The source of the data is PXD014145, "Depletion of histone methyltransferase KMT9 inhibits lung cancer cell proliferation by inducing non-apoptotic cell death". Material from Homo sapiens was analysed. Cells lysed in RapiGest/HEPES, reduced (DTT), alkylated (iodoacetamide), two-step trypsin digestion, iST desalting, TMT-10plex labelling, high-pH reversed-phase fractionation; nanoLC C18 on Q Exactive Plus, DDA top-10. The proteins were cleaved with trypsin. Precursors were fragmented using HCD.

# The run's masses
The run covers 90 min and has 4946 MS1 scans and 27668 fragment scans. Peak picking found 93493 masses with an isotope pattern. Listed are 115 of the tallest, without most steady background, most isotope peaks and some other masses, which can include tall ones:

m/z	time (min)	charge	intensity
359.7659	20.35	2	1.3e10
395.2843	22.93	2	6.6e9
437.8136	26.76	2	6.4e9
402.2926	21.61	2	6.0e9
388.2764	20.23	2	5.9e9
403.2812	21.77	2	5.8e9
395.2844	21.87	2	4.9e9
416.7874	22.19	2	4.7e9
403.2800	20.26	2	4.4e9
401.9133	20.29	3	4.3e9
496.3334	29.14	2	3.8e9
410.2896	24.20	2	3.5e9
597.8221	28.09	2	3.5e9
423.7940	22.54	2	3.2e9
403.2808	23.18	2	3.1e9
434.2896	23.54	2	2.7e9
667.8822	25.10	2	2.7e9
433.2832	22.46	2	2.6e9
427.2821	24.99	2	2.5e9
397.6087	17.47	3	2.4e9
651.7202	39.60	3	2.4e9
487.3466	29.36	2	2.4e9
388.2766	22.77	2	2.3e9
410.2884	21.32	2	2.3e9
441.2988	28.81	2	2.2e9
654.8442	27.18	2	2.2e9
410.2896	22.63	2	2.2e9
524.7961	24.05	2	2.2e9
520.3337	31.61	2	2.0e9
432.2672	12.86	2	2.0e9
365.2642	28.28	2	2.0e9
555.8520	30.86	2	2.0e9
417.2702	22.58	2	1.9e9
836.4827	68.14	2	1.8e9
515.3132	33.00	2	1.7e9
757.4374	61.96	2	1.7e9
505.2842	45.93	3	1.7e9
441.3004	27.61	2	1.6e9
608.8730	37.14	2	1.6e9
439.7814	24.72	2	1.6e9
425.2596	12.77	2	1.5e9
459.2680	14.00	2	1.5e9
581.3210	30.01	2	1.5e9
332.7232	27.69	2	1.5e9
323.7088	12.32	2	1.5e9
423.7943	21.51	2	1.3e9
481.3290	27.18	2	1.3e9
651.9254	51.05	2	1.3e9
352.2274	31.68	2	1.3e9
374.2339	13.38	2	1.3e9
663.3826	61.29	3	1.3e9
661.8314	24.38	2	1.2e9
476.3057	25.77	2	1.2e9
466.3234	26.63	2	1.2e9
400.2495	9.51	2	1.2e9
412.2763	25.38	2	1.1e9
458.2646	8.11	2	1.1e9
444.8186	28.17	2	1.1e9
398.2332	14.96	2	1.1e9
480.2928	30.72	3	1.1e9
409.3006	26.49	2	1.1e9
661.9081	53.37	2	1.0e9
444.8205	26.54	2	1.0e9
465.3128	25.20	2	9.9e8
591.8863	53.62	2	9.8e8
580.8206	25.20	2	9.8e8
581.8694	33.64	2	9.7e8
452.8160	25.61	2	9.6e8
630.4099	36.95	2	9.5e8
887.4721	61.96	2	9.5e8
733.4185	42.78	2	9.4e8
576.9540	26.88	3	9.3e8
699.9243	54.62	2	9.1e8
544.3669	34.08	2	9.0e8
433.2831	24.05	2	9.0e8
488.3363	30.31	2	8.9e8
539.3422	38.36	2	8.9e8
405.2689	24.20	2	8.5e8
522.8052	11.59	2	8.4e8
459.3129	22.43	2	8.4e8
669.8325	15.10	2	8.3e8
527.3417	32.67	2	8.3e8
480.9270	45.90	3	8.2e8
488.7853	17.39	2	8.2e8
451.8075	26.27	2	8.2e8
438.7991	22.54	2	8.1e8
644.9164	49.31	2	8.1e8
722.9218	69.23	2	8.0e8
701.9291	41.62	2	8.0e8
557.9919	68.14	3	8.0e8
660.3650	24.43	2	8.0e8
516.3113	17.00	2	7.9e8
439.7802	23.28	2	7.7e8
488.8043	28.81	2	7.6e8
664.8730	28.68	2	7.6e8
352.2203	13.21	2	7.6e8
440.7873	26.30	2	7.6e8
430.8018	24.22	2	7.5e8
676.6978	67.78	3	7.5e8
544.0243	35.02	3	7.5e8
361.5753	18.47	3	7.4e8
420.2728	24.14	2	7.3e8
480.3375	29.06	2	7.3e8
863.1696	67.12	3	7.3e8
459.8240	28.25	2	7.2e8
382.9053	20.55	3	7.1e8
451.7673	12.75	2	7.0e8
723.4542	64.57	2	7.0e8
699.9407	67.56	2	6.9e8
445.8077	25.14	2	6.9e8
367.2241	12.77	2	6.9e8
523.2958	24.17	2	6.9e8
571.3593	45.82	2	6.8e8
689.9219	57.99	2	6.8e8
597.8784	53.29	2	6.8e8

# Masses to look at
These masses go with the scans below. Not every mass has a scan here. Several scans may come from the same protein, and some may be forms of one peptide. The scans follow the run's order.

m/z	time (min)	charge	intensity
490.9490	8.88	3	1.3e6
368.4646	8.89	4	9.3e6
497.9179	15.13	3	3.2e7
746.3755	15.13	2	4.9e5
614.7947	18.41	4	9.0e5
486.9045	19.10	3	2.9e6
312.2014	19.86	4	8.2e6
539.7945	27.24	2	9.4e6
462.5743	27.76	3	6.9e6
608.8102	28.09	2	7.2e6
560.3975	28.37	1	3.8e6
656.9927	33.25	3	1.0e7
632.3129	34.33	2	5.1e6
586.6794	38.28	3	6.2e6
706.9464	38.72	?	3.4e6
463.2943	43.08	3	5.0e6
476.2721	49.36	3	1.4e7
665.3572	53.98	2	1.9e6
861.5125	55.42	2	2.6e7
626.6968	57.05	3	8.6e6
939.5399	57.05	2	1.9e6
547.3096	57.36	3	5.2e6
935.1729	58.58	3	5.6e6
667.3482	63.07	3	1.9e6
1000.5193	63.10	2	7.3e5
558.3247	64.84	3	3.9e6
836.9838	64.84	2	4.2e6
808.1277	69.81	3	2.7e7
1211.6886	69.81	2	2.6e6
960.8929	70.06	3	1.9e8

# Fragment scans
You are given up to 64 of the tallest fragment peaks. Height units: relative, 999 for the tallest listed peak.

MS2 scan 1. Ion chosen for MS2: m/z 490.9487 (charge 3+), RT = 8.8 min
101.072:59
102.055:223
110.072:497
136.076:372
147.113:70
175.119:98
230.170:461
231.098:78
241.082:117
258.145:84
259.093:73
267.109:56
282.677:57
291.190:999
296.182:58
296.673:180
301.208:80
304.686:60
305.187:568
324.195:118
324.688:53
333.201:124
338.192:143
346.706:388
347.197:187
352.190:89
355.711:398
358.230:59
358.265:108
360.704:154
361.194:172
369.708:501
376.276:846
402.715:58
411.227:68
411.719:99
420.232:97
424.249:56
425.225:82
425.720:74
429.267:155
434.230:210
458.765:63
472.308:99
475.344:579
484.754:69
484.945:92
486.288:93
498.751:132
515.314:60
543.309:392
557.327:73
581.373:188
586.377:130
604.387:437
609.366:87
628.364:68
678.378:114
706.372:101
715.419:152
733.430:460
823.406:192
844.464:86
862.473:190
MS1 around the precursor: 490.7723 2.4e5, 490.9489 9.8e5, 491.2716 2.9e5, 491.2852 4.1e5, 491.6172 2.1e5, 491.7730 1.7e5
Best hit: (+229.16)-KNHEEEVK(+229.16) [high]; K(+229.16)NHEEEVK(+229.16) [very low]
From: Keratin, type I cytoskeletal 18 (KRT18, P05783) (or a close relative)
Fragment ions under the best match:
| m/z | ion |
|---|---|
| 102.055 | imm(E) |
| 110.072 | imm(H) |
| 230.170 | whole tag |
| 231.098 | int EE-28 |
| 241.082 | int EE-18 |
| 259.093 | int EE |
| 267.109 | int HE |
| 296.182 | b3-18^2 |
| 296.673 | b3-17^2 |
| 305.187 | b3^2 |
| 358.265 | b1 |
| 360.704 | b4-18^2 |
| 361.194 | b4-17^2 |
| 369.708 | b4^2 |
| 376.276 | y1 |
| 425.225 | b5-18^2 |
| 425.720 | b5-17^2 |
| 434.230 | b5^2 |
| 472.308 | b2 |
| 475.344 | y2 |
| 484.945 | parent-18^3 |
| 498.751 | b6^2 |
| 581.373 | a3 |
| 586.377 | y3-18 |
| 604.387 | y3 |
| 609.366 | b3 |
| 715.419 | y4-18 |
| 733.430 | y4 |
| 844.464 | y5-18 |
| 862.473 | y5 |

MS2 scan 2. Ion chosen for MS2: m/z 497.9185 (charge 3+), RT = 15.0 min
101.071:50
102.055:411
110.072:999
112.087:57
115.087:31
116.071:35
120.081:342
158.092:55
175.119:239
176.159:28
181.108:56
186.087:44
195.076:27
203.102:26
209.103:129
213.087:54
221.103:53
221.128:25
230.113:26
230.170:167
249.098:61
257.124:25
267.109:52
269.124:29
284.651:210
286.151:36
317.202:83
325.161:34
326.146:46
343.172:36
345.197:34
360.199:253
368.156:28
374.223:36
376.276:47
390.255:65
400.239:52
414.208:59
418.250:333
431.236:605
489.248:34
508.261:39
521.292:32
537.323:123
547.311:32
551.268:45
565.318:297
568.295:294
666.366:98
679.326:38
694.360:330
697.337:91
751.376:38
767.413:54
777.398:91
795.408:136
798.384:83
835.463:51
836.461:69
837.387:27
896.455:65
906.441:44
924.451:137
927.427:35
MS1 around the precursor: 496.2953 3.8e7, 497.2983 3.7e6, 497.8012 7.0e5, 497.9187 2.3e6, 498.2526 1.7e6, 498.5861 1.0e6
Best hit: (+229.16)-STFETEHAGQR [very high]
From: YLP motif-containing protein 1 (YLPM1, P49750)
Fragment ions:
| m/z | ion |
|---|---|
| 101.071 | imm(Q) |
| 102.055 | imm(E) |
| 110.072 | imm(H) |
| 112.087 | imm(R-17) |
| 120.081 | imm(F) |
| 158.092 | y1-17 |
| 175.119 | y1 |
| 181.108 | int HA-28 |
| 186.087 | int GQ |
| 209.103 | int HA |
| 230.170 | whole tag |
| 249.098 | int EH-18 |
| 257.124 | int AGQ |
| 267.109 | int EH |
| 284.651 | y5^2 |
| 286.151 | y2-17 |
| 317.202 | b1 |
| 343.172 | y3-17 |
| 360.199 | y3 |
| 368.156 | int TEH |
| 390.255 | a2 |
| 400.239 | b2-18 |
| 414.208 | y4-17 |
| 418.250 | b2 |
| 431.236 | y4 |
| 537.323 | a3 |
| 547.311 | b3-18 |
| 551.268 | y5-17 |
| 565.318 | b3 |
| 568.295 | y5 |
| 666.366 | a4 |
| 679.326 | y6-18 |
| 694.360 | b4 |
| 697.337 | y6 |
| 767.413 | a5 |
| 777.398 | b5-18 |
| 795.408 | b5 |
| 798.384 | y7 |
| 896.455 | a6 |
| 906.441 | b6-18 |
| 924.451 | b6 |
| 927.427 | y8 |

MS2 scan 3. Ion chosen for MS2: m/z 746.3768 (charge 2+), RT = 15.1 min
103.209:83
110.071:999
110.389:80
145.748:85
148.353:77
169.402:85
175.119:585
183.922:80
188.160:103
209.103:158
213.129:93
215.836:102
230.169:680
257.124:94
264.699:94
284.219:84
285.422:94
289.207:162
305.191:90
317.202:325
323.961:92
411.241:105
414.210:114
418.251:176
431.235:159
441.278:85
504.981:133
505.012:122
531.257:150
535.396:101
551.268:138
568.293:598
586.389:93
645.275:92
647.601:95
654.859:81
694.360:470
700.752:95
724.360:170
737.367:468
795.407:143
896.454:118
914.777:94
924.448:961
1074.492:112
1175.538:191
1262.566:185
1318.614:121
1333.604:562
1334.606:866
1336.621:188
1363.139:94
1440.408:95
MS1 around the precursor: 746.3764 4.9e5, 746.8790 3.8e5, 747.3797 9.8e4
Same neutral mass as scan 2, in a different charge state and at about the same time. Shared peaks include that scan's b1, b2, b4, b5, b6, y1, y4 and y5.
Best hit: (+229.16)-STFETEHAGQR [very high]
From: YLP motif-containing protein 1 (YLPM1, P49750)
Fragment ions:
| m/z | ion |
|---|---|
| 110.071 | imm(H) |
| 175.119 | y1 |
| 209.103 | int HA |
| 230.169 | whole tag |
| 257.124 | int AGQ |
| 289.207 | a1 |
| 317.202 | b1 |
| 414.210 | y4-17 |
| 418.251 | b2 |
| 431.235 | y4 |
| 531.257 | b7^2 |
| 551.268 | y5-17 |
| 568.293 | y5 |
| 694.360 | b4 |
| 737.367 | parent-18^2 |
| 795.407 | b5 |
| 896.454 | a6 |
| 924.448 | b6 |
| 1074.492 | y9 |
| 1175.538 | y10 |

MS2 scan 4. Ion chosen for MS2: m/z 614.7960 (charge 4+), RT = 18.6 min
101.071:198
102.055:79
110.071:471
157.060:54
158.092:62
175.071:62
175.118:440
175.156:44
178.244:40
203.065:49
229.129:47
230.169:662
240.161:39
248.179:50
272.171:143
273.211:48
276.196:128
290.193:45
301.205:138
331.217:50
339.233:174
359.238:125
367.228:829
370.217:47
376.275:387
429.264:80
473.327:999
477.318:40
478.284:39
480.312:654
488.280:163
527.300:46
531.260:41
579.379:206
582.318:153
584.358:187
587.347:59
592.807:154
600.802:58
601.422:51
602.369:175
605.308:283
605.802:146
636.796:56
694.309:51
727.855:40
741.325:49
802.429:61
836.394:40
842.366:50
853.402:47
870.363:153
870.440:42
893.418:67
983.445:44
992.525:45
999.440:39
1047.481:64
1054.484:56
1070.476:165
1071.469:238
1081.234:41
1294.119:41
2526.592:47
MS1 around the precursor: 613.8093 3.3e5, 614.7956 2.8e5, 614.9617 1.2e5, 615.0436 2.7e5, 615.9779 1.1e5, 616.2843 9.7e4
Best hit: (+229.16)-HIVSNDSSDSDDESHEPK(+229.16) [very high]
From: Cytosolic phospholipase A2 (PLA2G4A, P47712)
Fragment ions:
| m/z | ion |
|---|---|
| 102.055 | imm(E) |
| 110.071 | imm(H) |
| 157.060 | int SS-18 |
| 175.071 | int SS |
| 203.065 | int DS |
| 230.169 | whole tag |
| 290.193 | b3^2 |
| 339.233 | a1 |
| 367.228 | b1 |
| 370.217 | y4^2 |
| 376.275 | y1 |
| 473.327 | y2 |
| 480.312 | b2 |
| 579.379 | b3 |
| 584.358 | y3-18 |
| 602.369 | y3 |
| 636.796 | y9^2 |
| 694.309 | y10^2 |

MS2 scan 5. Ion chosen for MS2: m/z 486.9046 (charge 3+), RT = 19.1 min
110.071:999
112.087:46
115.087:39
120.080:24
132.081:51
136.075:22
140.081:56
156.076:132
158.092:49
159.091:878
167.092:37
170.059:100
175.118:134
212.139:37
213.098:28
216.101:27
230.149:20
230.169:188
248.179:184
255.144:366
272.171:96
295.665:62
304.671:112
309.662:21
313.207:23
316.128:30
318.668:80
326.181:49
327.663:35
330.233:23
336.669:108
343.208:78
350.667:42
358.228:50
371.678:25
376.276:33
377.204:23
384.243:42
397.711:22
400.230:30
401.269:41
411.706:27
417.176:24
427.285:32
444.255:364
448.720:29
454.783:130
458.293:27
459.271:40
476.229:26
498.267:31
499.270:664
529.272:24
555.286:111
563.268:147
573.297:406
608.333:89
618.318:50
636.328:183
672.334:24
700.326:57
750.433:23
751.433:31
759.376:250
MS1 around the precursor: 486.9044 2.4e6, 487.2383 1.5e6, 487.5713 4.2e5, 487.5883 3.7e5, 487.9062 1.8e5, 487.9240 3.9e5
Best hit: (+229.16)-M(+15.99)ADHWETAPR [very high]
From: YLP motif-containing protein 1 (YLPM1, P49750)
Fragment ions:
| m/z | ion |
|---|---|
| 110.071 | imm(H) |
| 112.087 | imm(R-17) |
| 158.092 | y1-17 |
| 159.091 | imm(W) |
| 175.118 | y1 |
| 230.169 | whole tag |
| 255.144 | y2-17 |
| 272.171 | y2 |
| 316.128 | int WE |
| 326.181 | y3-17 |
| 343.208 | y3 |
| 350.667 | b4^2 |
| 371.678 | y6-17^2 |
| 377.204 | b1 |
| 384.243 | b2-64 |
| 417.176 | int WET |
| 444.255 | y4 |
| 448.720 | y7^2 |
| 499.270 | b3-64 |
| 555.286 | y5-18 |
| 563.268 | b3 |
| 573.297 | y5 |
| 636.328 | b4-64 |
| 672.334 | a4 |
| 700.326 | b4 |
| 759.376 | y6 |

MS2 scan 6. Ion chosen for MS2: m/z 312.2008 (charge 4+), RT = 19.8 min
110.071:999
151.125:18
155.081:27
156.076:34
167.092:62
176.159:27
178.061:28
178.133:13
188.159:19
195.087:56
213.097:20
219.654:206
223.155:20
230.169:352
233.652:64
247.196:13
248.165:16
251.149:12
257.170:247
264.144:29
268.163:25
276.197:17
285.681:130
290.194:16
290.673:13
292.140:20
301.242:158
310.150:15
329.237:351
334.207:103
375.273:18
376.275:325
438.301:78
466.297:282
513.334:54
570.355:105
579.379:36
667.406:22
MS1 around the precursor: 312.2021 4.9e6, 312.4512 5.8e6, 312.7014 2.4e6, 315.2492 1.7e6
Best hit: (+229.16)-VHLPGHK(+229.16) [very high]
From: YLP motif-containing protein 1 (YLPM1, P49750)
Fragment ions:
| m/z | ion |
|---|---|
| 110.071 | imm(H) |
| 155.081 | int PG |
| 167.092 | int GH-28 |
| 195.087 | int GH |
| 223.155 | int HL-28 |
| 230.169 | whole tag |
| 233.652 | b2^2 |
| 251.149 | int HL |
| 257.170 | y2^2 |
| 268.163 | int LPG |
| 285.681 | y3^2 |
| 290.194 | b3^2 |
| 292.140 | int PGH |
| 301.242 | a1 |
| 329.237 | b1 |
| 334.207 | y4^2 |
| 376.275 | y1 |
| 438.301 | a2 |
| 466.297 | b2 |
| 513.334 | y2 |
| 570.355 | y3 |
| 579.379 | b3 |
| 667.406 | y4 |

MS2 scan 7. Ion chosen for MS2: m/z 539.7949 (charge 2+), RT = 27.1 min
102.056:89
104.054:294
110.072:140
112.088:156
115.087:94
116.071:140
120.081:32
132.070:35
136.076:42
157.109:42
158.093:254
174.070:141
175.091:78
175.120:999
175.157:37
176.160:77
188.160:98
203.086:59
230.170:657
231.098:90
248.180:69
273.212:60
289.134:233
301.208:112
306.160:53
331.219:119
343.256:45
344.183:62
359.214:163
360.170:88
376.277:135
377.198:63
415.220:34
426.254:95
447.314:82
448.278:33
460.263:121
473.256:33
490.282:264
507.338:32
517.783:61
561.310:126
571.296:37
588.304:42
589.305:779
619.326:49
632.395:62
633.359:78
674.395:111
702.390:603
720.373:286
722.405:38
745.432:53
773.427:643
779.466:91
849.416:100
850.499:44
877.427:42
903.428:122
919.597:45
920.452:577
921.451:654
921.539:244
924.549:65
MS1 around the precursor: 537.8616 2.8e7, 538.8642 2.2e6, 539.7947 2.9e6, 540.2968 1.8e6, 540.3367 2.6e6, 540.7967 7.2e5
Best hit: (+229.16)-ETELAMR [very high]
From: Keratin, type I cytoskeletal 18 (KRT18, P05783) (or a close relative)
Fragment ions:
| m/z | ion |
|---|---|
| 102.056 | imm(E) |
| 104.054 | imm(M) |
| 112.088 | imm(R-17) |
| 157.109 | y1-18 |
| 158.093 | y1-17 |
| 175.091 | int AM-28 |
| 175.120 | y1 |
| 203.086 | int AM |
| 230.170 | whole tag |
| 231.098 | int TE |
| 289.134 | y2-17 |
| 306.160 | y2 |
| 331.219 | a1 |
| 344.183 | int TEL |
| 359.214 | b1 |
| 360.170 | y3-17 |
| 377.198 | y3 |
| 415.220 | int TELA |
| 460.263 | b2 |
| 473.256 | y4-17 |
| 490.282 | y4 |
| 561.310 | a3 |
| 571.296 | b3-18 |
| 589.305 | b3 |
| 619.326 | y5 |
| 674.395 | a4 |
| 702.390 | b4 |
| 720.373 | y6 |
| 745.432 | a5 |
| 773.427 | b5 |

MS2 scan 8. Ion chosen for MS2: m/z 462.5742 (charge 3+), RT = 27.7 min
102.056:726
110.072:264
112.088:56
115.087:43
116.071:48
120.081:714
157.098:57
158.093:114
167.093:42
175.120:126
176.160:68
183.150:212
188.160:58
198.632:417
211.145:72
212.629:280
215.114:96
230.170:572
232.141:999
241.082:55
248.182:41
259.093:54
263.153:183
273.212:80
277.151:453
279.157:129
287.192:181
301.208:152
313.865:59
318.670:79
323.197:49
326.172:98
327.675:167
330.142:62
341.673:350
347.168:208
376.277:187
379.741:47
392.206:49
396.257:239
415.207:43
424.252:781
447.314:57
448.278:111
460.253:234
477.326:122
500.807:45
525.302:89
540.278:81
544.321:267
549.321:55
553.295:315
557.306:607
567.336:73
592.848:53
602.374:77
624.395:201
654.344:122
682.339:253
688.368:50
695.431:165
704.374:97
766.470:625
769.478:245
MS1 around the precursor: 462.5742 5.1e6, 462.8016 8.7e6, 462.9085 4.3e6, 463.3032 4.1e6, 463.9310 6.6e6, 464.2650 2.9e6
Best hit: (+229.16)-GHEEFPLDGR [very high]
From: YLP motif-containing protein 1 (YLPM1, P49750)
Fragment ions:
| m/z | ion |
|---|---|
| 102.056 | imm(E) |
| 110.072 | imm(H) |
| 112.088 | imm(R-17) |
| 120.081 | imm(F) |
| 158.093 | y1-17 |
| 175.120 | y1 |
| 183.150 | int PL-28 |
| 211.145 | int PL |
| 212.629 | b2^2 |
| 215.114 | y2-17 |
| 230.170 | whole tag |
| 232.141 | y2 |
| 241.082 | int EE-18 |
| 259.093 | int EE |
| 277.151 | b3^2 |
| 279.157 | y5^2 |
| 287.192 | b1 |
| 326.172 | int PLD |
| 330.142 | y3-17 |
| 341.673 | b4^2 |
| 347.168 | y3 |
| 396.257 | a2 |
| 415.207 | b5^2 |
| 424.252 | b2 |
| 460.253 | y4 |
| 525.302 | a3 |
| 540.278 | y5-17 |
| 553.295 | b3 |
| 557.306 | y5 |
| 654.344 | a4 |
| 682.339 | b4 |
| 704.374 | y6 |

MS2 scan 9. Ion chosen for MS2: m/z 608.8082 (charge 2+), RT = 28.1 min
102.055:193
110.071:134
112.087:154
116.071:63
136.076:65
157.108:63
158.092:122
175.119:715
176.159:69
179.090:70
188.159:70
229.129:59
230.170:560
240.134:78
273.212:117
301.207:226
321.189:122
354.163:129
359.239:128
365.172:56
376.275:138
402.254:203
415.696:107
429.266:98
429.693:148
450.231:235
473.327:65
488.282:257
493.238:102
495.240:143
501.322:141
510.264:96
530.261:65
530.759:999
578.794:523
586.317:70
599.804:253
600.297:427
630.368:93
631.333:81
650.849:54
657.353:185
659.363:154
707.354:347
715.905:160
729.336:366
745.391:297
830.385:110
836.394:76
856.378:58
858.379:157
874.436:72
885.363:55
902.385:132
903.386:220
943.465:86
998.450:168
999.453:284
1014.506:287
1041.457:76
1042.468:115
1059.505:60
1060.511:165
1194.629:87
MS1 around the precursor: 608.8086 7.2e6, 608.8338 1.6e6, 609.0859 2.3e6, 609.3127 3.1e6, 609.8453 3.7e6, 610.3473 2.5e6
Best hit: (+229.16)-AQYDELAR with a sodium ion in place of a proton (+21.982 Da) (unlocalised) [high]
From: Keratin, type I cytoskeletal 18 (KRT18, P05783) (or a close relative)
Fragment ions:
| m/z | ion |
|---|---|
| 102.055 | imm(E) |
| 112.087 | imm(R-17) |
| 136.076 | imm(Y) |
| 157.108 | y1-18 |
| 158.092 | y1-17 |
| 175.119 | y1 |
| 229.129 | y2-17 |
| 230.170 | whole tag |
| 273.212 | a1 |
| 301.207 | b1 |
| 359.239 | y3 |
| 429.266 | b2 |
| 488.282 | y4 |
| 599.804 | parent-18^2 |
| 600.297 | parent-17^2 |
| 729.336 | b4 |
| 830.385 | a5 |
| 858.379 | b5 |

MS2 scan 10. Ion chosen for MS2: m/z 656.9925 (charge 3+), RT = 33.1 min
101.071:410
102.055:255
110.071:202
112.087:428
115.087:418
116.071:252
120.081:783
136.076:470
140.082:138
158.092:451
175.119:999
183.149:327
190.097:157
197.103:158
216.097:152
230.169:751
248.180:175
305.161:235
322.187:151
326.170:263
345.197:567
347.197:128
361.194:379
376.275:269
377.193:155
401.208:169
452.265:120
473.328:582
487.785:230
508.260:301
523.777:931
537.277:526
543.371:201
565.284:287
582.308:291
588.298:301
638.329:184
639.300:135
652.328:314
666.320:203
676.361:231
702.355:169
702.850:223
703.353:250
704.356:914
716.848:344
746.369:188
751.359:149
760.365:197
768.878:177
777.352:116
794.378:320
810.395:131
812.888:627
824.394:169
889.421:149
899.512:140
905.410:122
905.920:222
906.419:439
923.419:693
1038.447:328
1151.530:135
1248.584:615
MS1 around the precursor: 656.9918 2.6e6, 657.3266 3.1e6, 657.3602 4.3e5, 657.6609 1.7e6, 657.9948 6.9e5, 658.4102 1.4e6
Best hit: (+229.16)-DYGRPLDEQESQFR [very high]
From: YLP motif-containing protein 1 (YLPM1, P49750)
Fragment ions:
| m/z | ion |
|---|---|
| 101.071 | imm(Q) |
| 102.055 | imm(E) |
| 112.087 | imm(R-17) |
| 120.081 | imm(F) |
| 136.076 | imm(Y) |
| 158.092 | y1-17 |
| 175.119 | y1 |
| 216.097 | int SQ |
| 230.169 | whole tag |
| 305.161 | y2-17 |
| 322.187 | y2 |
| 326.170 | int PLD |
| 345.197 | b1 |
| 361.194 | b4^2 |
| 377.193 | int YGR |
| 401.208 | b5-17^2 |
| 508.260 | b2 |
| 523.777 | b7^2 |
| 537.277 | y4 |
| 565.284 | b3 |
| 588.298 | b8^2 |
| 652.328 | b9^2 |
| 666.320 | y5 |
| 702.850 | y11^2 |
| 703.353 | y11^2 iso1 |
| 704.356 | b4-17 |
| 716.848 | b10^2 |
| 751.359 | b11-18^2 |
| 760.365 | b11^2 |
| 777.352 | y6-17 |
| 794.378 | y6 |
| 812.888 | y13^2 |
| 824.394 | b12^2 |
| 889.421 | b13-17^2 |
| 905.410 | y7-18 |
| 923.419 | y7 |
| 1038.447 | y8 |
| 1151.530 | y9 |
| 1248.584 | y10 |

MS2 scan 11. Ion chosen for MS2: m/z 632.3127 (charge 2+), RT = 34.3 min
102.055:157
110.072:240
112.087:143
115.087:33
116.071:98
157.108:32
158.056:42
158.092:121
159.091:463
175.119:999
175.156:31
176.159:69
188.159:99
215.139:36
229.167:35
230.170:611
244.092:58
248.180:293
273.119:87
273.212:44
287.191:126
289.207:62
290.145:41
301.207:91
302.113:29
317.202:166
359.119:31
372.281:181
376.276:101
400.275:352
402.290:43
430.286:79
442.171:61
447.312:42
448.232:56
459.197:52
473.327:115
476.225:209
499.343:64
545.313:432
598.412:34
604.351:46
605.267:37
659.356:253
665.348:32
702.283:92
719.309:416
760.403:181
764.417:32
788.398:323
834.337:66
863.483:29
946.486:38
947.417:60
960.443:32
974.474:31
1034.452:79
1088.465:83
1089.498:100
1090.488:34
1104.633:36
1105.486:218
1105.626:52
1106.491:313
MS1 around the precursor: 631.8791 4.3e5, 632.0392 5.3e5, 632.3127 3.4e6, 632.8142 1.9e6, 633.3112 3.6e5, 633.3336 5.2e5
Best hit: (+229.16)-SLDNEWDR [very high]
From: YLP motif-containing protein 1 (YLPM1, P49750)
Fragment ions:
| m/z | ion |
|---|---|
| 102.055 | imm(E) |
| 112.087 | imm(R-17) |
| 157.108 | y1-18 |
| 158.092 | y1-17 |
| 159.091 | imm(W) |
| 175.119 | y1 |
| 230.170 | whole tag |
| 244.092 | int NE |
| 273.119 | y2-17 |
| 289.207 | a1 |
| 290.145 | y2 |
| 302.113 | int WD |
| 317.202 | b1 |
| 359.119 | int DNE |
| 402.290 | a2 |
| 430.286 | b2 |
| 459.197 | y3-17 |
| 476.225 | y3 |
| 545.313 | b3 |
| 605.267 | y4 |
| 659.356 | b4 |
| 702.283 | y5-17 |
| 719.309 | y5 |
| 760.403 | a5 |
| 788.398 | b5 |
| 834.337 | y6 |
| 946.486 | a6 |
| 947.417 | y7 |
| 974.474 | b6 |
| 1089.498 | b7 |

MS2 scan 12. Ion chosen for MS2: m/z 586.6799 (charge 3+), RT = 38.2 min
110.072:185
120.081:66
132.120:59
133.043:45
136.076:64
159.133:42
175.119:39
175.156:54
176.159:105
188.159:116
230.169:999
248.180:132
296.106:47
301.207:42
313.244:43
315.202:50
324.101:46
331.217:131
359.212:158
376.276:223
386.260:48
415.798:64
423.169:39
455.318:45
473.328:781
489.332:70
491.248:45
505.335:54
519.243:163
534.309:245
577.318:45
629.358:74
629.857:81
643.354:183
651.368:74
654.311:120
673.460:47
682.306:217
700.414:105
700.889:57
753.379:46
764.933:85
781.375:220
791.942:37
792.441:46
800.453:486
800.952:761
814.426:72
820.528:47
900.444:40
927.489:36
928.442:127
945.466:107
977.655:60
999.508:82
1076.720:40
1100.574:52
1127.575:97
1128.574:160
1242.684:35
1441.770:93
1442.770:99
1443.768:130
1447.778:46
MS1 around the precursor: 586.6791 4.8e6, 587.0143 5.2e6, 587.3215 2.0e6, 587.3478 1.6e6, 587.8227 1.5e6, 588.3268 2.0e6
Best hit: (+229.16)-EC(+57.02)YVFK(+229.16)PK(+229.16) [very high]
From: Cytosolic phospholipase A2 (PLA2G4A, P47712)
Fragment ions:
| m/z | ion |
|---|---|
| 120.081 | imm(F) |
| 133.043 | imm(C(cam)) |
| 136.076 | imm(Y) |
| 230.169 | whole tag |
| 331.217 | a1 |
| 359.212 | b1 |
| 376.276 | y1 |
| 415.798 | y3^2 |
| 423.169 | int C(+57.02)YV |
| 455.318 | y2-18 |
| 473.328 | y2 |
| 489.332 | y4^2 |
| 491.248 | a2 |
| 519.243 | b2 |
| 643.354 | b6^2 |
| 654.311 | a3 |
| 682.306 | b3 |
| 700.414 | y7^2 |
| 753.379 | a4 |
| 781.375 | b4 |
| 900.444 | a5 |
| 928.442 | b5 |
| 977.655 | y4 |
| 1076.720 | y5 |

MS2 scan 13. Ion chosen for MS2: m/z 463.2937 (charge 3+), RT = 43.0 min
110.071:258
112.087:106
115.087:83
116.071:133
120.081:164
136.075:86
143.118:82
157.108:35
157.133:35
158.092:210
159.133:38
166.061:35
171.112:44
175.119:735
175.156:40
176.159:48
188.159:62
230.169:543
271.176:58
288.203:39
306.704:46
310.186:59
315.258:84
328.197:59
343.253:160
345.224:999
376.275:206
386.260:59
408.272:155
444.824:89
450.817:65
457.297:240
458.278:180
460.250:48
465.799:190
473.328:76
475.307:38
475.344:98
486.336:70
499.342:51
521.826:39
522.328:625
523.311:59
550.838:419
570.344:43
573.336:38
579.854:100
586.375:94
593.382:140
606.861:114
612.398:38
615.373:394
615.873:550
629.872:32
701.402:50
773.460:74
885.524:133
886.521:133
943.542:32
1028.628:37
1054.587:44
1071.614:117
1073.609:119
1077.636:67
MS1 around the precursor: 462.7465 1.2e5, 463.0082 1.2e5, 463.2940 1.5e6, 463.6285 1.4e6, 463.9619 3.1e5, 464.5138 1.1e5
Best hit: (+229.16)-LDK(+229.16)LDGLR [very high]
From: YLP motif-containing protein 1 (YLPM1, P49750)
Fragment ions:
| m/z | ion |
|---|---|
| 112.087 | imm(R-17) |
| 143.118 | int GL-28 |
| 157.108 | y1-18 |
| 158.092 | y1-17 |
| 171.112 | int GL |
| 175.119 | y1 |
| 230.169 | whole tag |
| 271.176 | y2-17 |
| 288.203 | y2 |
| 315.258 | a1 |
| 328.197 | y3-17 |
| 343.253 | b1 |
| 345.224 | y3 |
| 408.272 | b3^2 |
| 458.278 | b2 |
| 460.250 | y4 |
| 465.799 | y6^2 |
| 522.328 | b5^2 |
| 523.311 | y7^2 |
| 550.838 | b6^2 |
| 573.336 | y5 |
| 586.375 | int DK(+229.16)L |
| 701.402 | int DK(+229.16)LD |

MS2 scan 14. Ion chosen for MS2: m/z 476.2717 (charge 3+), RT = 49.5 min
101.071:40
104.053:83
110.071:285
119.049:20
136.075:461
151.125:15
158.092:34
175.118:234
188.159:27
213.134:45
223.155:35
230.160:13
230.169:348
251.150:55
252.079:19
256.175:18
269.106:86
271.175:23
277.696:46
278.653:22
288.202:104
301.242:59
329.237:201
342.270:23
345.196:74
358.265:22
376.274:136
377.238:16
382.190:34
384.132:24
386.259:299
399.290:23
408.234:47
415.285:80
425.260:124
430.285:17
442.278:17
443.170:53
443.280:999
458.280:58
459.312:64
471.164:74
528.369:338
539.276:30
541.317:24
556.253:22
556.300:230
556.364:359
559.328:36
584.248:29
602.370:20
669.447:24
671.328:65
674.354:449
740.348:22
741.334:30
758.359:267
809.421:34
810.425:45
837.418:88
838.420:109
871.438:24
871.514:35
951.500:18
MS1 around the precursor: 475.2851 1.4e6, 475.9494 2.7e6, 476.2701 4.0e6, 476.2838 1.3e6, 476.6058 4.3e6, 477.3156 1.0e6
Best hit: (+229.16)-VNILSDMHLR [very high]
From: RNA-binding protein FXR1 (FXR1, P51114)
Fragment ions:
| m/z | ion |
|---|---|
| 104.053 | imm(M) |
| 110.071 | imm(H) |
| 158.092 | y1-17 |
| 175.118 | y1 |
| 213.134 | y3^2 |
| 223.155 | int HL-28 |
| 230.169 | whole tag |
| 251.150 | int HL |
| 269.106 | int MH |
| 271.175 | y2-17 |
| 278.653 | y4^2 |
| 288.202 | y2 |
| 301.242 | a1 |
| 329.237 | b1 |
| 382.190 | int MHL |
| 384.132 | int DMH |
| 408.234 | y3-17 |
| 415.285 | a2 |
| 425.260 | y3 |
| 443.280 | b2 |
| 471.164 | int SDMH |
| 528.369 | a3 |
| 539.276 | y4-17 |
| 556.300 | y4 |
| 556.364 | b3 |
| 669.447 | b4 |
| 671.328 | y5 |
| 740.348 | y6-18 |
| 741.334 | y6-17 |
| 758.359 | y6 |
| 871.438 | y7 |
| 871.514 | b6 |

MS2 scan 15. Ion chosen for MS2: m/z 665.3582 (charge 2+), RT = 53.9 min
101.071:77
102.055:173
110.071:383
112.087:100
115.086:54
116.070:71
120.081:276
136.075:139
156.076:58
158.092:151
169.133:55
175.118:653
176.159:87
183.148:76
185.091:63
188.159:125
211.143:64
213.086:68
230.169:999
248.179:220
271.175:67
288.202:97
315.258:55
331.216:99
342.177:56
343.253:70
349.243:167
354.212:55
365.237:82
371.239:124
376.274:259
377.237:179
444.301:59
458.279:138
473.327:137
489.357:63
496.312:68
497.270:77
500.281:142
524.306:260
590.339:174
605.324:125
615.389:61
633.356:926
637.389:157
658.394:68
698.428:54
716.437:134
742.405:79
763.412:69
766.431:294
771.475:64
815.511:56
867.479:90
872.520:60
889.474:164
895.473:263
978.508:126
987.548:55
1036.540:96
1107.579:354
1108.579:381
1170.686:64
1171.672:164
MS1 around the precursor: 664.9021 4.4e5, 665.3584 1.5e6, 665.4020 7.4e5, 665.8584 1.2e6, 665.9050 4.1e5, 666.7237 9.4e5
Best hit: (+229.16)-FFIEEM(+15.99)IR [very high]
From: UDP-glucose 4-epimerase (GALE, Q14376)
Fragment ions:
| m/z | ion |
|---|---|
| 102.055 | imm(E) |
| 112.087 | imm(R-17) |
| 120.081 | imm(F) |
| 158.092 | y1-17 |
| 175.118 | y1 |
| 230.169 | whole tag |
| 271.175 | y2-17 |
| 288.202 | y2 |
| 349.243 | a1 |
| 371.239 | y3-64 |
| 377.237 | b1 |
| 496.312 | a2 |
| 500.281 | y4-64 |
| 524.306 | b2 |
| 633.356 | parent-64^2 |
| 637.389 | b3 |
| 742.405 | y6-64 |
| 766.431 | b4 |
| 867.479 | a5 |
| 889.474 | y7-64 |
| 895.473 | b5 |
| 978.508 | b6-64 |
Likely also present: (+229.16)-LDVTILSPSR, charge 2, m/z 665.40; its peaks: b2 458.279, b4 658.394, b5 771.475, y8 872.520, y9 987.548

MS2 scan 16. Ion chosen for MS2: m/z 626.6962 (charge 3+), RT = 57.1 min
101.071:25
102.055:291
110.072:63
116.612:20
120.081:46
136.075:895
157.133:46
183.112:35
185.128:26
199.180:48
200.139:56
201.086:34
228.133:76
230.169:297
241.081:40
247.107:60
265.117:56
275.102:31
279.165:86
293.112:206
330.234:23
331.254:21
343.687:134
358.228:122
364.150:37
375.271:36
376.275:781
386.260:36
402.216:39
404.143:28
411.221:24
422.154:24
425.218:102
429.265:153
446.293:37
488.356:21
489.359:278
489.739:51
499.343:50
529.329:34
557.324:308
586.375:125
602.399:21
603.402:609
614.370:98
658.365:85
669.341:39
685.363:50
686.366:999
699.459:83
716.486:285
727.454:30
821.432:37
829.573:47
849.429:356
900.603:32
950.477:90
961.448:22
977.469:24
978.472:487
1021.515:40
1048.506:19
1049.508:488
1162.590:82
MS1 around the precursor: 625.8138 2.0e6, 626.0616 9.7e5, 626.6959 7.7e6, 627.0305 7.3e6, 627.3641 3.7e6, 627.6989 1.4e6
Best hit: (+229.16)-QAQEYEALLNIK(+229.16) [very high]
From: Keratin, type I cytoskeletal 18 (KRT18, P05783) (or a close relative)
Fragment ions:
| m/z | ion |
|---|---|
| 101.071 | imm(Q) |
| 102.055 | imm(E) |
| 136.075 | imm(Y) |
| 157.133 | int AL-28 |
| 185.128 | int AL |
| 200.139 | int LN-28 |
| 201.086 | int EA |
| 228.133 | int LN |
| 230.169 | whole tag |
| 265.117 | int EY-28 |
| 275.102 | int EY-18 |
| 293.112 | int EY |
| 330.234 | a1 |
| 358.228 | b1 |
| 364.150 | int YEA |
| 376.275 | y1 |
| 404.143 | int EYE-18 |
| 422.154 | int EYE |
| 429.265 | b2 |
| 489.359 | y2 |
| 529.329 | a3 |
| 557.324 | b3 |
| 586.375 | y3-17 |
| 603.402 | y3 |
| 669.341 | b4-17 |
| 686.366 | b4 |
| 699.459 | y4-17 |
| 716.486 | y4 |
| 821.432 | a5 |
| 829.573 | y5 |
| 849.429 | b5 |
| 900.603 | y6 |
| 950.477 | a6 |
| 961.448 | b6-17 |
| 978.472 | b6 |
| 1021.515 | a7 |
| 1049.508 | b7 |
| 1162.590 | b8 |

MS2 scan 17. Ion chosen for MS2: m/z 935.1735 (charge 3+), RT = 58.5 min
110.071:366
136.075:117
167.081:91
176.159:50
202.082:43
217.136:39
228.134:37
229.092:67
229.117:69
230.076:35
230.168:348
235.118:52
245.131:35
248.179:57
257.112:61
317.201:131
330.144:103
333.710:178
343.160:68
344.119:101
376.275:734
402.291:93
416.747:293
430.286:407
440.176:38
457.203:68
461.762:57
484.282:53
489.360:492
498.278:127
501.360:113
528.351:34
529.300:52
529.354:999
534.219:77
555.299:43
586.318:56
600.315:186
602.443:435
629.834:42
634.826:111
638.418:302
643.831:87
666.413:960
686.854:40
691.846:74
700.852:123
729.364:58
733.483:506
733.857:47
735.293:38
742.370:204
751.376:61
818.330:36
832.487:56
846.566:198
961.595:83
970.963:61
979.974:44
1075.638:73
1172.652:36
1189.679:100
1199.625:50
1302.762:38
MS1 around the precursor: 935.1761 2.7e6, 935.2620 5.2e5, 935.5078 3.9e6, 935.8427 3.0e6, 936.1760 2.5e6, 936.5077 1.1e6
Best hit: no peptide assigned

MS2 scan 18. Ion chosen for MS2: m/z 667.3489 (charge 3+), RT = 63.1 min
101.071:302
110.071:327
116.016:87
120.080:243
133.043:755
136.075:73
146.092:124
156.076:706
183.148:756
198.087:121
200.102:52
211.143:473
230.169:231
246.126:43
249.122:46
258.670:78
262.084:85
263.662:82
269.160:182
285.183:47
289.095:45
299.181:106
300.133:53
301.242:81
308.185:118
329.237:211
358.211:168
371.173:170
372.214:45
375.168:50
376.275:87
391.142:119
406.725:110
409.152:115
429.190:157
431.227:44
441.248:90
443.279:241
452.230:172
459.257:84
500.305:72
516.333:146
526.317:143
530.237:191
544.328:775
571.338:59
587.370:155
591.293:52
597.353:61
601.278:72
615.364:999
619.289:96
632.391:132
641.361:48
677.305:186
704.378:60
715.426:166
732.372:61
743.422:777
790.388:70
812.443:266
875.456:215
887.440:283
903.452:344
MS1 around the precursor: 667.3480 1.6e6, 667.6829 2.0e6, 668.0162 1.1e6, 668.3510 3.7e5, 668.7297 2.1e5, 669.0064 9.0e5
Best hit: (+229.16)-VNTAQC(+57.02)PLPLFTC(+57.02)LH [very high]
From: Cytosolic phospholipase A2 (PLA2G4A, P47712)
Fragment ions:
| m/z | ion |
|---|---|
| 101.071 | imm(Q) |
| 110.071 | imm(H) |
| 120.080 | imm(F) |
| 133.043 | imm(C(cam)) |
| 156.076 | y1 |
| 183.148 | int PL-28 |
| 200.102 | int AQ |
| 211.143 | int PL |
| 230.169 | whole tag |
| 249.122 | int FT |
| 262.084 | int TC(+57.02) |
| 269.160 | y2 |
| 289.095 | int QC(+57.02) |
| 301.242 | a1 |
| 329.237 | b1 |
| 358.211 | int PLF |
| 371.173 | int C(+57.02)PL |
| 375.168 | int TC(+57.02)L |
| 391.142 | int FTC(+57.02)-18 |
| 409.152 | int FTC(+57.02) |
| 429.190 | y3 |
| 443.279 | b2 |
| 459.257 | int PLFT |
| 516.333 | a3 |
| 526.317 | b3-18 |
| 530.237 | y4 |
| 544.328 | b3 |
| 587.370 | a4 |
| 597.353 | b4-18 |
| 615.364 | b4 |
| 619.289 | int PLFTC(+57.02) |
| 677.305 | y5 |
| 715.426 | a5 |
| 732.372 | int PLFTC(+57.02)L |
| 743.422 | b5 |
| 790.388 | y6 |
| 875.456 | a6 |
| 887.440 | y7 |
| 903.452 | b6 |

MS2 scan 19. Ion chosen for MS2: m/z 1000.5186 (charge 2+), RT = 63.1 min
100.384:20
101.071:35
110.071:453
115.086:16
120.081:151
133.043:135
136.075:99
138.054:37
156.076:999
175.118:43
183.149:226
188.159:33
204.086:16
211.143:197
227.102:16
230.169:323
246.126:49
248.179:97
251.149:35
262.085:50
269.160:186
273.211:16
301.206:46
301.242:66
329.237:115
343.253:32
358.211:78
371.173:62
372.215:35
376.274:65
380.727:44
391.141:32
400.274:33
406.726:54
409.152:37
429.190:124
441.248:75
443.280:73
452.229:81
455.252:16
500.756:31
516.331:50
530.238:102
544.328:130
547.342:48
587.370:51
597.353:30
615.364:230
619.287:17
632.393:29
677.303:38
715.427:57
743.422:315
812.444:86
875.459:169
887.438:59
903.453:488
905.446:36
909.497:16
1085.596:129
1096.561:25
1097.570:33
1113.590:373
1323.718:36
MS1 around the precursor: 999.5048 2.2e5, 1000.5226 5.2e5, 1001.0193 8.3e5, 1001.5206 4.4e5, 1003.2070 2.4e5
The same neutral mass as scan 18, at another charge and at about the same time. Shared peaks include that scan's b5, b6, y1, y2, y3, y4, y5 and y7.
Best hit: (+229.16)-VNTAQC(+57.02)PLPLFTC(+57.02)LH [very high]
From: Cytosolic phospholipase A2 (PLA2G4A, P47712)
Fragment ions:
| m/z | ion |
|---|---|
| 101.071 | imm(Q) |
| 110.071 | imm(H) |
| 120.081 | imm(F) |
| 133.043 | imm(C(cam)) |
| 156.076 | y1 |
| 183.149 | int PL-28 |
| 211.143 | int PL |
| 230.169 | whole tag |
| 251.149 | y2-18 |
| 262.085 | int TC(+57.02) |
| 269.160 | y2 |
| 301.242 | a1 |
| 329.237 | b1 |
| 358.211 | int PLF |
| 371.173 | int C(+57.02)PL |
| 391.141 | int FTC(+57.02)-18 |
| 409.152 | int FTC(+57.02) |
| 429.190 | y3 |
| 443.280 | b2 |
| 516.331 | a3 |
| 530.238 | y4 |
| 544.328 | b3 |
| 587.370 | a4 |
| 597.353 | b4-18 |
| 615.364 | b4 |
| 619.287 | int PLFTC(+57.02) |
| 677.303 | y5 |
| 715.427 | a5 |
| 743.422 | b5 |
| 875.459 | a6 |
| 887.438 | y7 |
| 903.453 | b6 |
| 1085.596 | a8 |
| 1096.561 | b8-17 |
| 1097.570 | y9 |
| 1113.590 | b8 |
| 1323.718 | b10 |

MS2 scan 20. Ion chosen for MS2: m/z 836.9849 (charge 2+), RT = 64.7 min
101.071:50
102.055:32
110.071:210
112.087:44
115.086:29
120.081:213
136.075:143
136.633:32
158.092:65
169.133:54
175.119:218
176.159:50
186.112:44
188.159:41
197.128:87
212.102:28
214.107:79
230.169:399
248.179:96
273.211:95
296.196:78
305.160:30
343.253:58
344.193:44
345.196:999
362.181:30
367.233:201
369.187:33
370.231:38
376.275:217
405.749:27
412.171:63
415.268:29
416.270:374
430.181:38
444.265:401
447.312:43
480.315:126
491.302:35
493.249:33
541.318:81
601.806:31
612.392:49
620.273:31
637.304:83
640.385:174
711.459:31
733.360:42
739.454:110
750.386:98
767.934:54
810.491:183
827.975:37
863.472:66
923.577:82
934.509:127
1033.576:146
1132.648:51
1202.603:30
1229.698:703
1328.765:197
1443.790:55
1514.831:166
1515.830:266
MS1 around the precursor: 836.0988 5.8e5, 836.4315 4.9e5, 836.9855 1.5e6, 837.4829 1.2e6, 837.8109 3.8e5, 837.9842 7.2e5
Best hit: (+229.16)-DVPVVAILGSGGGFR [very high]
From: Cytosolic phospholipase A2 (PLA2G4A, P47712)
Fragment ions:
| m/z | ion |
|---|---|
| 112.087 | imm(R-17) |
| 120.081 | imm(F) |
| 158.092 | y1-17 |
| 169.133 | int VP-28 |
| 175.119 | y1 |
| 197.128 | int VP |
| 230.169 | whole tag |
| 296.196 | int VPV |
| 305.160 | y2-17 |
| 345.196 | b1 |
| 362.181 | y3-17 |
| 367.233 | int PVVA |
| 416.270 | a2 |
| 444.265 | b2 |
| 480.315 | int PVVAI |
| 493.249 | y5 |
| 541.318 | b3 |
| 612.392 | a4 |
| 620.273 | y7-17 |
| 637.304 | y7 |
| 640.385 | b4 |
| 711.459 | a5 |
| 733.360 | y8-17 |
| 739.454 | b5 |
| 750.386 | y8 |
| 810.491 | b6 |
| 827.975 | parent-18^2 |
| 863.472 | y9 |
| 923.577 | b7 |
| 934.509 | y10 |
| 1033.576 | y11 |
| 1132.648 | y12 |
| 1229.698 | y13 |
| 1328.765 | y14 |

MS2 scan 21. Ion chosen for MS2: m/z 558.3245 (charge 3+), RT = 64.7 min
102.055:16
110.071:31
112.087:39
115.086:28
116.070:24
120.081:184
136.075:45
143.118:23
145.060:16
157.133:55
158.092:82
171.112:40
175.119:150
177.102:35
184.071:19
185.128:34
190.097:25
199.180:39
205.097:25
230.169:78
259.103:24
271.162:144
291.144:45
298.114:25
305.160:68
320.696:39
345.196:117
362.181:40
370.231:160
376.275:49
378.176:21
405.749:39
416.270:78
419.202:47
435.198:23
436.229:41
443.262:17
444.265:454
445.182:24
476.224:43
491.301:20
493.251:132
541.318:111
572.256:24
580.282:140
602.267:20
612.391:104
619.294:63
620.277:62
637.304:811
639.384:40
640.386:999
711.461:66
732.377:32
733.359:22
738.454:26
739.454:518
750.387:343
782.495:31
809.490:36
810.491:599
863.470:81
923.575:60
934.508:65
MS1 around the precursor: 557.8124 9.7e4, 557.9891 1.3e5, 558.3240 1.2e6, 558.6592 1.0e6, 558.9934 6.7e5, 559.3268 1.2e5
Same neutral mass as scan 20, in a different charge state and at about the same time. Recurring here: that scan's b6, b7, y1, y5, y7, y8, y9 and y10.
Best hit: (+229.16)-DVPVVAILGSGGGFR [very high]
From: Cytosolic phospholipase A2 (PLA2G4A, P47712)
Fragment ions:
| m/z | ion |
|---|---|
| 112.087 | imm(R-17) |
| 120.081 | imm(F) |
| 143.118 | int VA-28 |
| 145.060 | int GS |
| 157.133 | int AI-28 |
| 158.092 | y1-17 |
| 171.112 | int VA |
| 175.119 | y1 |
| 177.102 | int GF-28 |
| 185.128 | int AI |
| 205.097 | int GF |
| 230.169 | whole tag |
| 259.103 | int GSGG |
| 305.160 | y2-17 |
| 345.196 | b1 |
| 362.181 | y3-17 |
| 416.270 | a2 |
| 419.202 | y4-17 |
| 436.229 | y4 |
| 444.265 | b2 |
| 476.224 | y5-17 |
| 493.251 | y5 |
| 541.318 | b3 |
| 580.282 | y6 |
| 612.391 | a4 |
| 619.294 | y7-18 |
| 620.277 | y7-17 |
| 637.304 | y7 |
| 640.386 | b4 |
| 711.461 | a5 |
| 732.377 | y8-18 |
| 733.359 | y8-17 |
| 739.454 | b5 |
| 750.387 | y8 |
| 782.495 | a6 |
| 810.491 | b6 |
| 863.470 | y9 |
| 923.575 | b7 |
| 934.508 | y10 |

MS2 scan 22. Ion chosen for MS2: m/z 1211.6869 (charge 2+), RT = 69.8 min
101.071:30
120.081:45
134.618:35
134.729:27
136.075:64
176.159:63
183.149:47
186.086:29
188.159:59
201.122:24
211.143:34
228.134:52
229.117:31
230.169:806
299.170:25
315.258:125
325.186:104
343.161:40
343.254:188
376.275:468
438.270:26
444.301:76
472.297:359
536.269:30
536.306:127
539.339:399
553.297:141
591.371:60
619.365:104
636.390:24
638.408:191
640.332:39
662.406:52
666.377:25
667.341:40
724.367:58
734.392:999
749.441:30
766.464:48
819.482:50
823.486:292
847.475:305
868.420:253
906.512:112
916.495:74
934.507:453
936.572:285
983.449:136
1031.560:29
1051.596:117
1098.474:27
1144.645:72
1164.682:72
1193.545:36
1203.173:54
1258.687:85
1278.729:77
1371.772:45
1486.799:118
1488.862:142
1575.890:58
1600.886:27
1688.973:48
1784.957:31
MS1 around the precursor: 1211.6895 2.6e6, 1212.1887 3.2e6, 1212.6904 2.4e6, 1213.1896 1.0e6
Best hit: (+229.16)-LEFDLSPLNLDIGQVYK(+229.16) [very high]
From: L-aminoadipate-semialdehyde dehydrogenase-phosphopantetheinyl transferase (AASDHPPT, Q9NRN7)
Fragment ions:
| m/z | ion |
|---|---|
| 101.071 | imm(Q) |
| 120.081 | imm(F) |
| 136.075 | imm(Y) |
| 183.149 | int PL-28 |
| 186.086 | int GQ |
| 201.122 | int LS |
| 211.143 | int PL |
| 228.134 | int LN |
| 229.117 | int DL |
| 230.169 | whole tag |
| 299.170 | int IGQ |
| 315.258 | a1 |
| 325.186 | int PLN |
| 343.161 | int NLD |
| 343.254 | b1 |
| 376.275 | y1 |
| 438.270 | int PLNL |
| 444.301 | a2 |
| 472.297 | b2 |
| 539.339 | y2 |
| 553.297 | int PLNLD |
| 591.371 | a3 |
| 619.365 | b3 |
| 638.408 | y3 |
| 666.377 | int PLNLDI |
| 734.392 | b4 |
| 749.441 | y4-17 |
| 766.464 | y4 |
| 819.482 | a5 |
| 823.486 | y5 |
| 847.475 | b5 |
| 906.512 | a6 |
| 916.495 | b6-18 |
| 934.507 | b6 |
| 936.572 | y6 |
| 1031.560 | b7 |
| 1051.596 | y7 |
| 1144.645 | b8 |
| 1164.682 | y8 |
| 1203.173 | parent-17^2 |
| 1258.687 | b9 |
| 1278.729 | y9 |
| 1371.772 | b10 |
| 1486.799 | b11 |
| 1488.862 | y11 |
| 1575.890 | y12 |
| 1688.973 | y13 |
| 1784.957 | b14 |

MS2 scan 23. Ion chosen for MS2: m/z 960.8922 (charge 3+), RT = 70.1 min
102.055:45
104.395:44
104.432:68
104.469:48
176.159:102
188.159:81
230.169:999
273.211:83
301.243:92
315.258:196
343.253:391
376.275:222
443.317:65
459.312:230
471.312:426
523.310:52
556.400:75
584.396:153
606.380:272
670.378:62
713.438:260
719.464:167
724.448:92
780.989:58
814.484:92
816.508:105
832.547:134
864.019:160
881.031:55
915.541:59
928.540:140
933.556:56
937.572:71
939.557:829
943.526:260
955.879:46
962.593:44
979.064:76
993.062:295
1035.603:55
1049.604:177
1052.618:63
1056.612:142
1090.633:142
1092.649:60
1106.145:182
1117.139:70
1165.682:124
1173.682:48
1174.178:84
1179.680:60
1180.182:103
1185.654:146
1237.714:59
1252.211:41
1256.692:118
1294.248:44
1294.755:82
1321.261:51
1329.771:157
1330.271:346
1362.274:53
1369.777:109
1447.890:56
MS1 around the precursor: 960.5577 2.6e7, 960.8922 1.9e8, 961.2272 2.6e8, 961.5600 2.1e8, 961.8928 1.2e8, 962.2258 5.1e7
Best hit: (+229.16)-LQLETEIEALK(+229.16)EELLFM(+15.99)K(+229.16) [very high]
From: Keratin, type I cytoskeletal 18 (KRT18, P05783) (or a close relative)
Fragment ions:
| m/z | ion |
|---|---|
| 102.055 | imm(E) |
| 230.169 | whole tag |
| 315.258 | a1 |
| 343.253 | b1 |
| 376.275 | y1 |
| 443.317 | a2 |
| 459.312 | y2-64 |
| 471.312 | b2 |
| 523.310 | y2 |
| 556.400 | a3 |
| 584.396 | b3 |
| 606.380 | y3-64 |
| 670.378 | y3 |
| 713.438 | b4 |
| 719.464 | y4-64 |
| 814.484 | b5 |
| 832.547 | y5-64 |
| 864.019 | b11^2 |
| 928.540 | b12^2 |
| 939.557 | parent-64^3 |
| 943.526 | b6 |
| 993.062 | b13^2 |
| 1049.604 | b14^2 |
| 1056.612 | b7 |
| 1090.633 | y7-64 |
| 1106.145 | b15^2 |
| 1179.680 | b16^2 |
| 1180.182 | b16^2 iso1 |
| 1185.654 | b8 |
| 1256.692 | b9 |
| 1369.777 | b10 |
| 1447.890 | y8-64 |

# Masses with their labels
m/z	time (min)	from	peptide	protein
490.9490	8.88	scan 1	(+229.16)-KNHEEEVK(+229.16) (site uncertain)	KRT18 (or a close relative)
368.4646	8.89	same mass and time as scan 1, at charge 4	(+229.16)-KNHEEEVK(+229.16) (site uncertain)	KRT18 (or a close relative)
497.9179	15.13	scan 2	(+229.16)-STFETEHAGQR	YLPM1
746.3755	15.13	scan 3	(+229.16)-STFETEHAGQR	YLPM1
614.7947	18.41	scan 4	(+229.16)-HIVSNDSSDSDDESHEPK(+229.16)	PLA2G4A
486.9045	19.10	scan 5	(+229.16)-M(+15.99)ADHWETAPR	YLPM1
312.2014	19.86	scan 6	(+229.16)-VHLPGHK(+229.16)	YLPM1
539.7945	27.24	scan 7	(+229.16)-ETELAMR	KRT18 (or a close relative)
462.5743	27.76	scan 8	(+229.16)-GHEEFPLDGR	YLPM1
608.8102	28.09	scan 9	(+229.16)-AQYDELAR + a sodium ion in place of a proton (+21.982 Da) (site open)	KRT18 (or a close relative)
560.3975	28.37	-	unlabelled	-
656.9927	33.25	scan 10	(+229.16)-DYGRPLDEQESQFR	YLPM1
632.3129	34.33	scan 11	(+229.16)-SLDNEWDR	YLPM1
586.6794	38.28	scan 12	(+229.16)-EC(+57.02)YVFK(+229.16)PK(+229.16)	PLA2G4A
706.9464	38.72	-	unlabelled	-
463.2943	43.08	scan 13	(+229.16)-LDK(+229.16)LDGLR	YLPM1
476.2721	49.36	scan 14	(+229.16)-VNILSDMHLR	FXR1
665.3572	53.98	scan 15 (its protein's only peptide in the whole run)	(+229.16)-FFIEEM(+15.99)IR	GALE (rests on one peptide)
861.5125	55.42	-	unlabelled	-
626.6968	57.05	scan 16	(+229.16)-QAQEYEALLNIK(+229.16)	KRT18 (or a close relative)
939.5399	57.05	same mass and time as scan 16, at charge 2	(+229.16)-QAQEYEALLNIK(+229.16)	KRT18 (or a close relative)
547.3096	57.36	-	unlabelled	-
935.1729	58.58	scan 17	unlabelled	-
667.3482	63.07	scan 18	(+229.16)-VNTAQC(+57.02)PLPLFTC(+57.02)LH	PLA2G4A
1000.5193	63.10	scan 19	(+229.16)-VNTAQC(+57.02)PLPLFTC(+57.02)LH	PLA2G4A
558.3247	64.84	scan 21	(+229.16)-DVPVVAILGSGGGFR	PLA2G4A
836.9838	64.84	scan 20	(+229.16)-DVPVVAILGSGGGFR	PLA2G4A
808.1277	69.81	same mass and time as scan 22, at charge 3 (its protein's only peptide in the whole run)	(+229.16)-LEFDLSPLNLDIGQVYK(+229.16)	AASDHPPT (rests on one peptide)
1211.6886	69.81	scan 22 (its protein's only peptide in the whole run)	(+229.16)-LEFDLSPLNLDIGQVYK(+229.16)	AASDHPPT (rests on one peptide)
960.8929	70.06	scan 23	(+229.16)-LQLETEIEALK(+229.16)EELLFM(+15.99)K(+229.16)	KRT18 (or a close relative)

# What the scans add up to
- Scans 1, 7, 9, 16 and 23: 5 peptides of Keratin, type I cytoskeletal 18 (KRT18, P05783). These scans cover residues 169-175, 197-222, 254-261 and 359-370 of its 430 residues.
- Scans 2, 3, 5, 6, 8, 10, 11 and 13: 7 peptides of YLP motif-containing protein 1 (YLPM1, P49750). These scans cover residues 311-317, 1200-1209, 1303-1324, 1673-1683, 1983-1992 and 2054-2061 of its 2146 residues.
- Scans 4, 12, 18, 19, 20 and 21: 4 peptides of Cytosolic phospholipase A2 (PLA2G4A, P47712). These scans cover residues 186-200, 319-333, 428-445 and 619-626 of its 749 residues.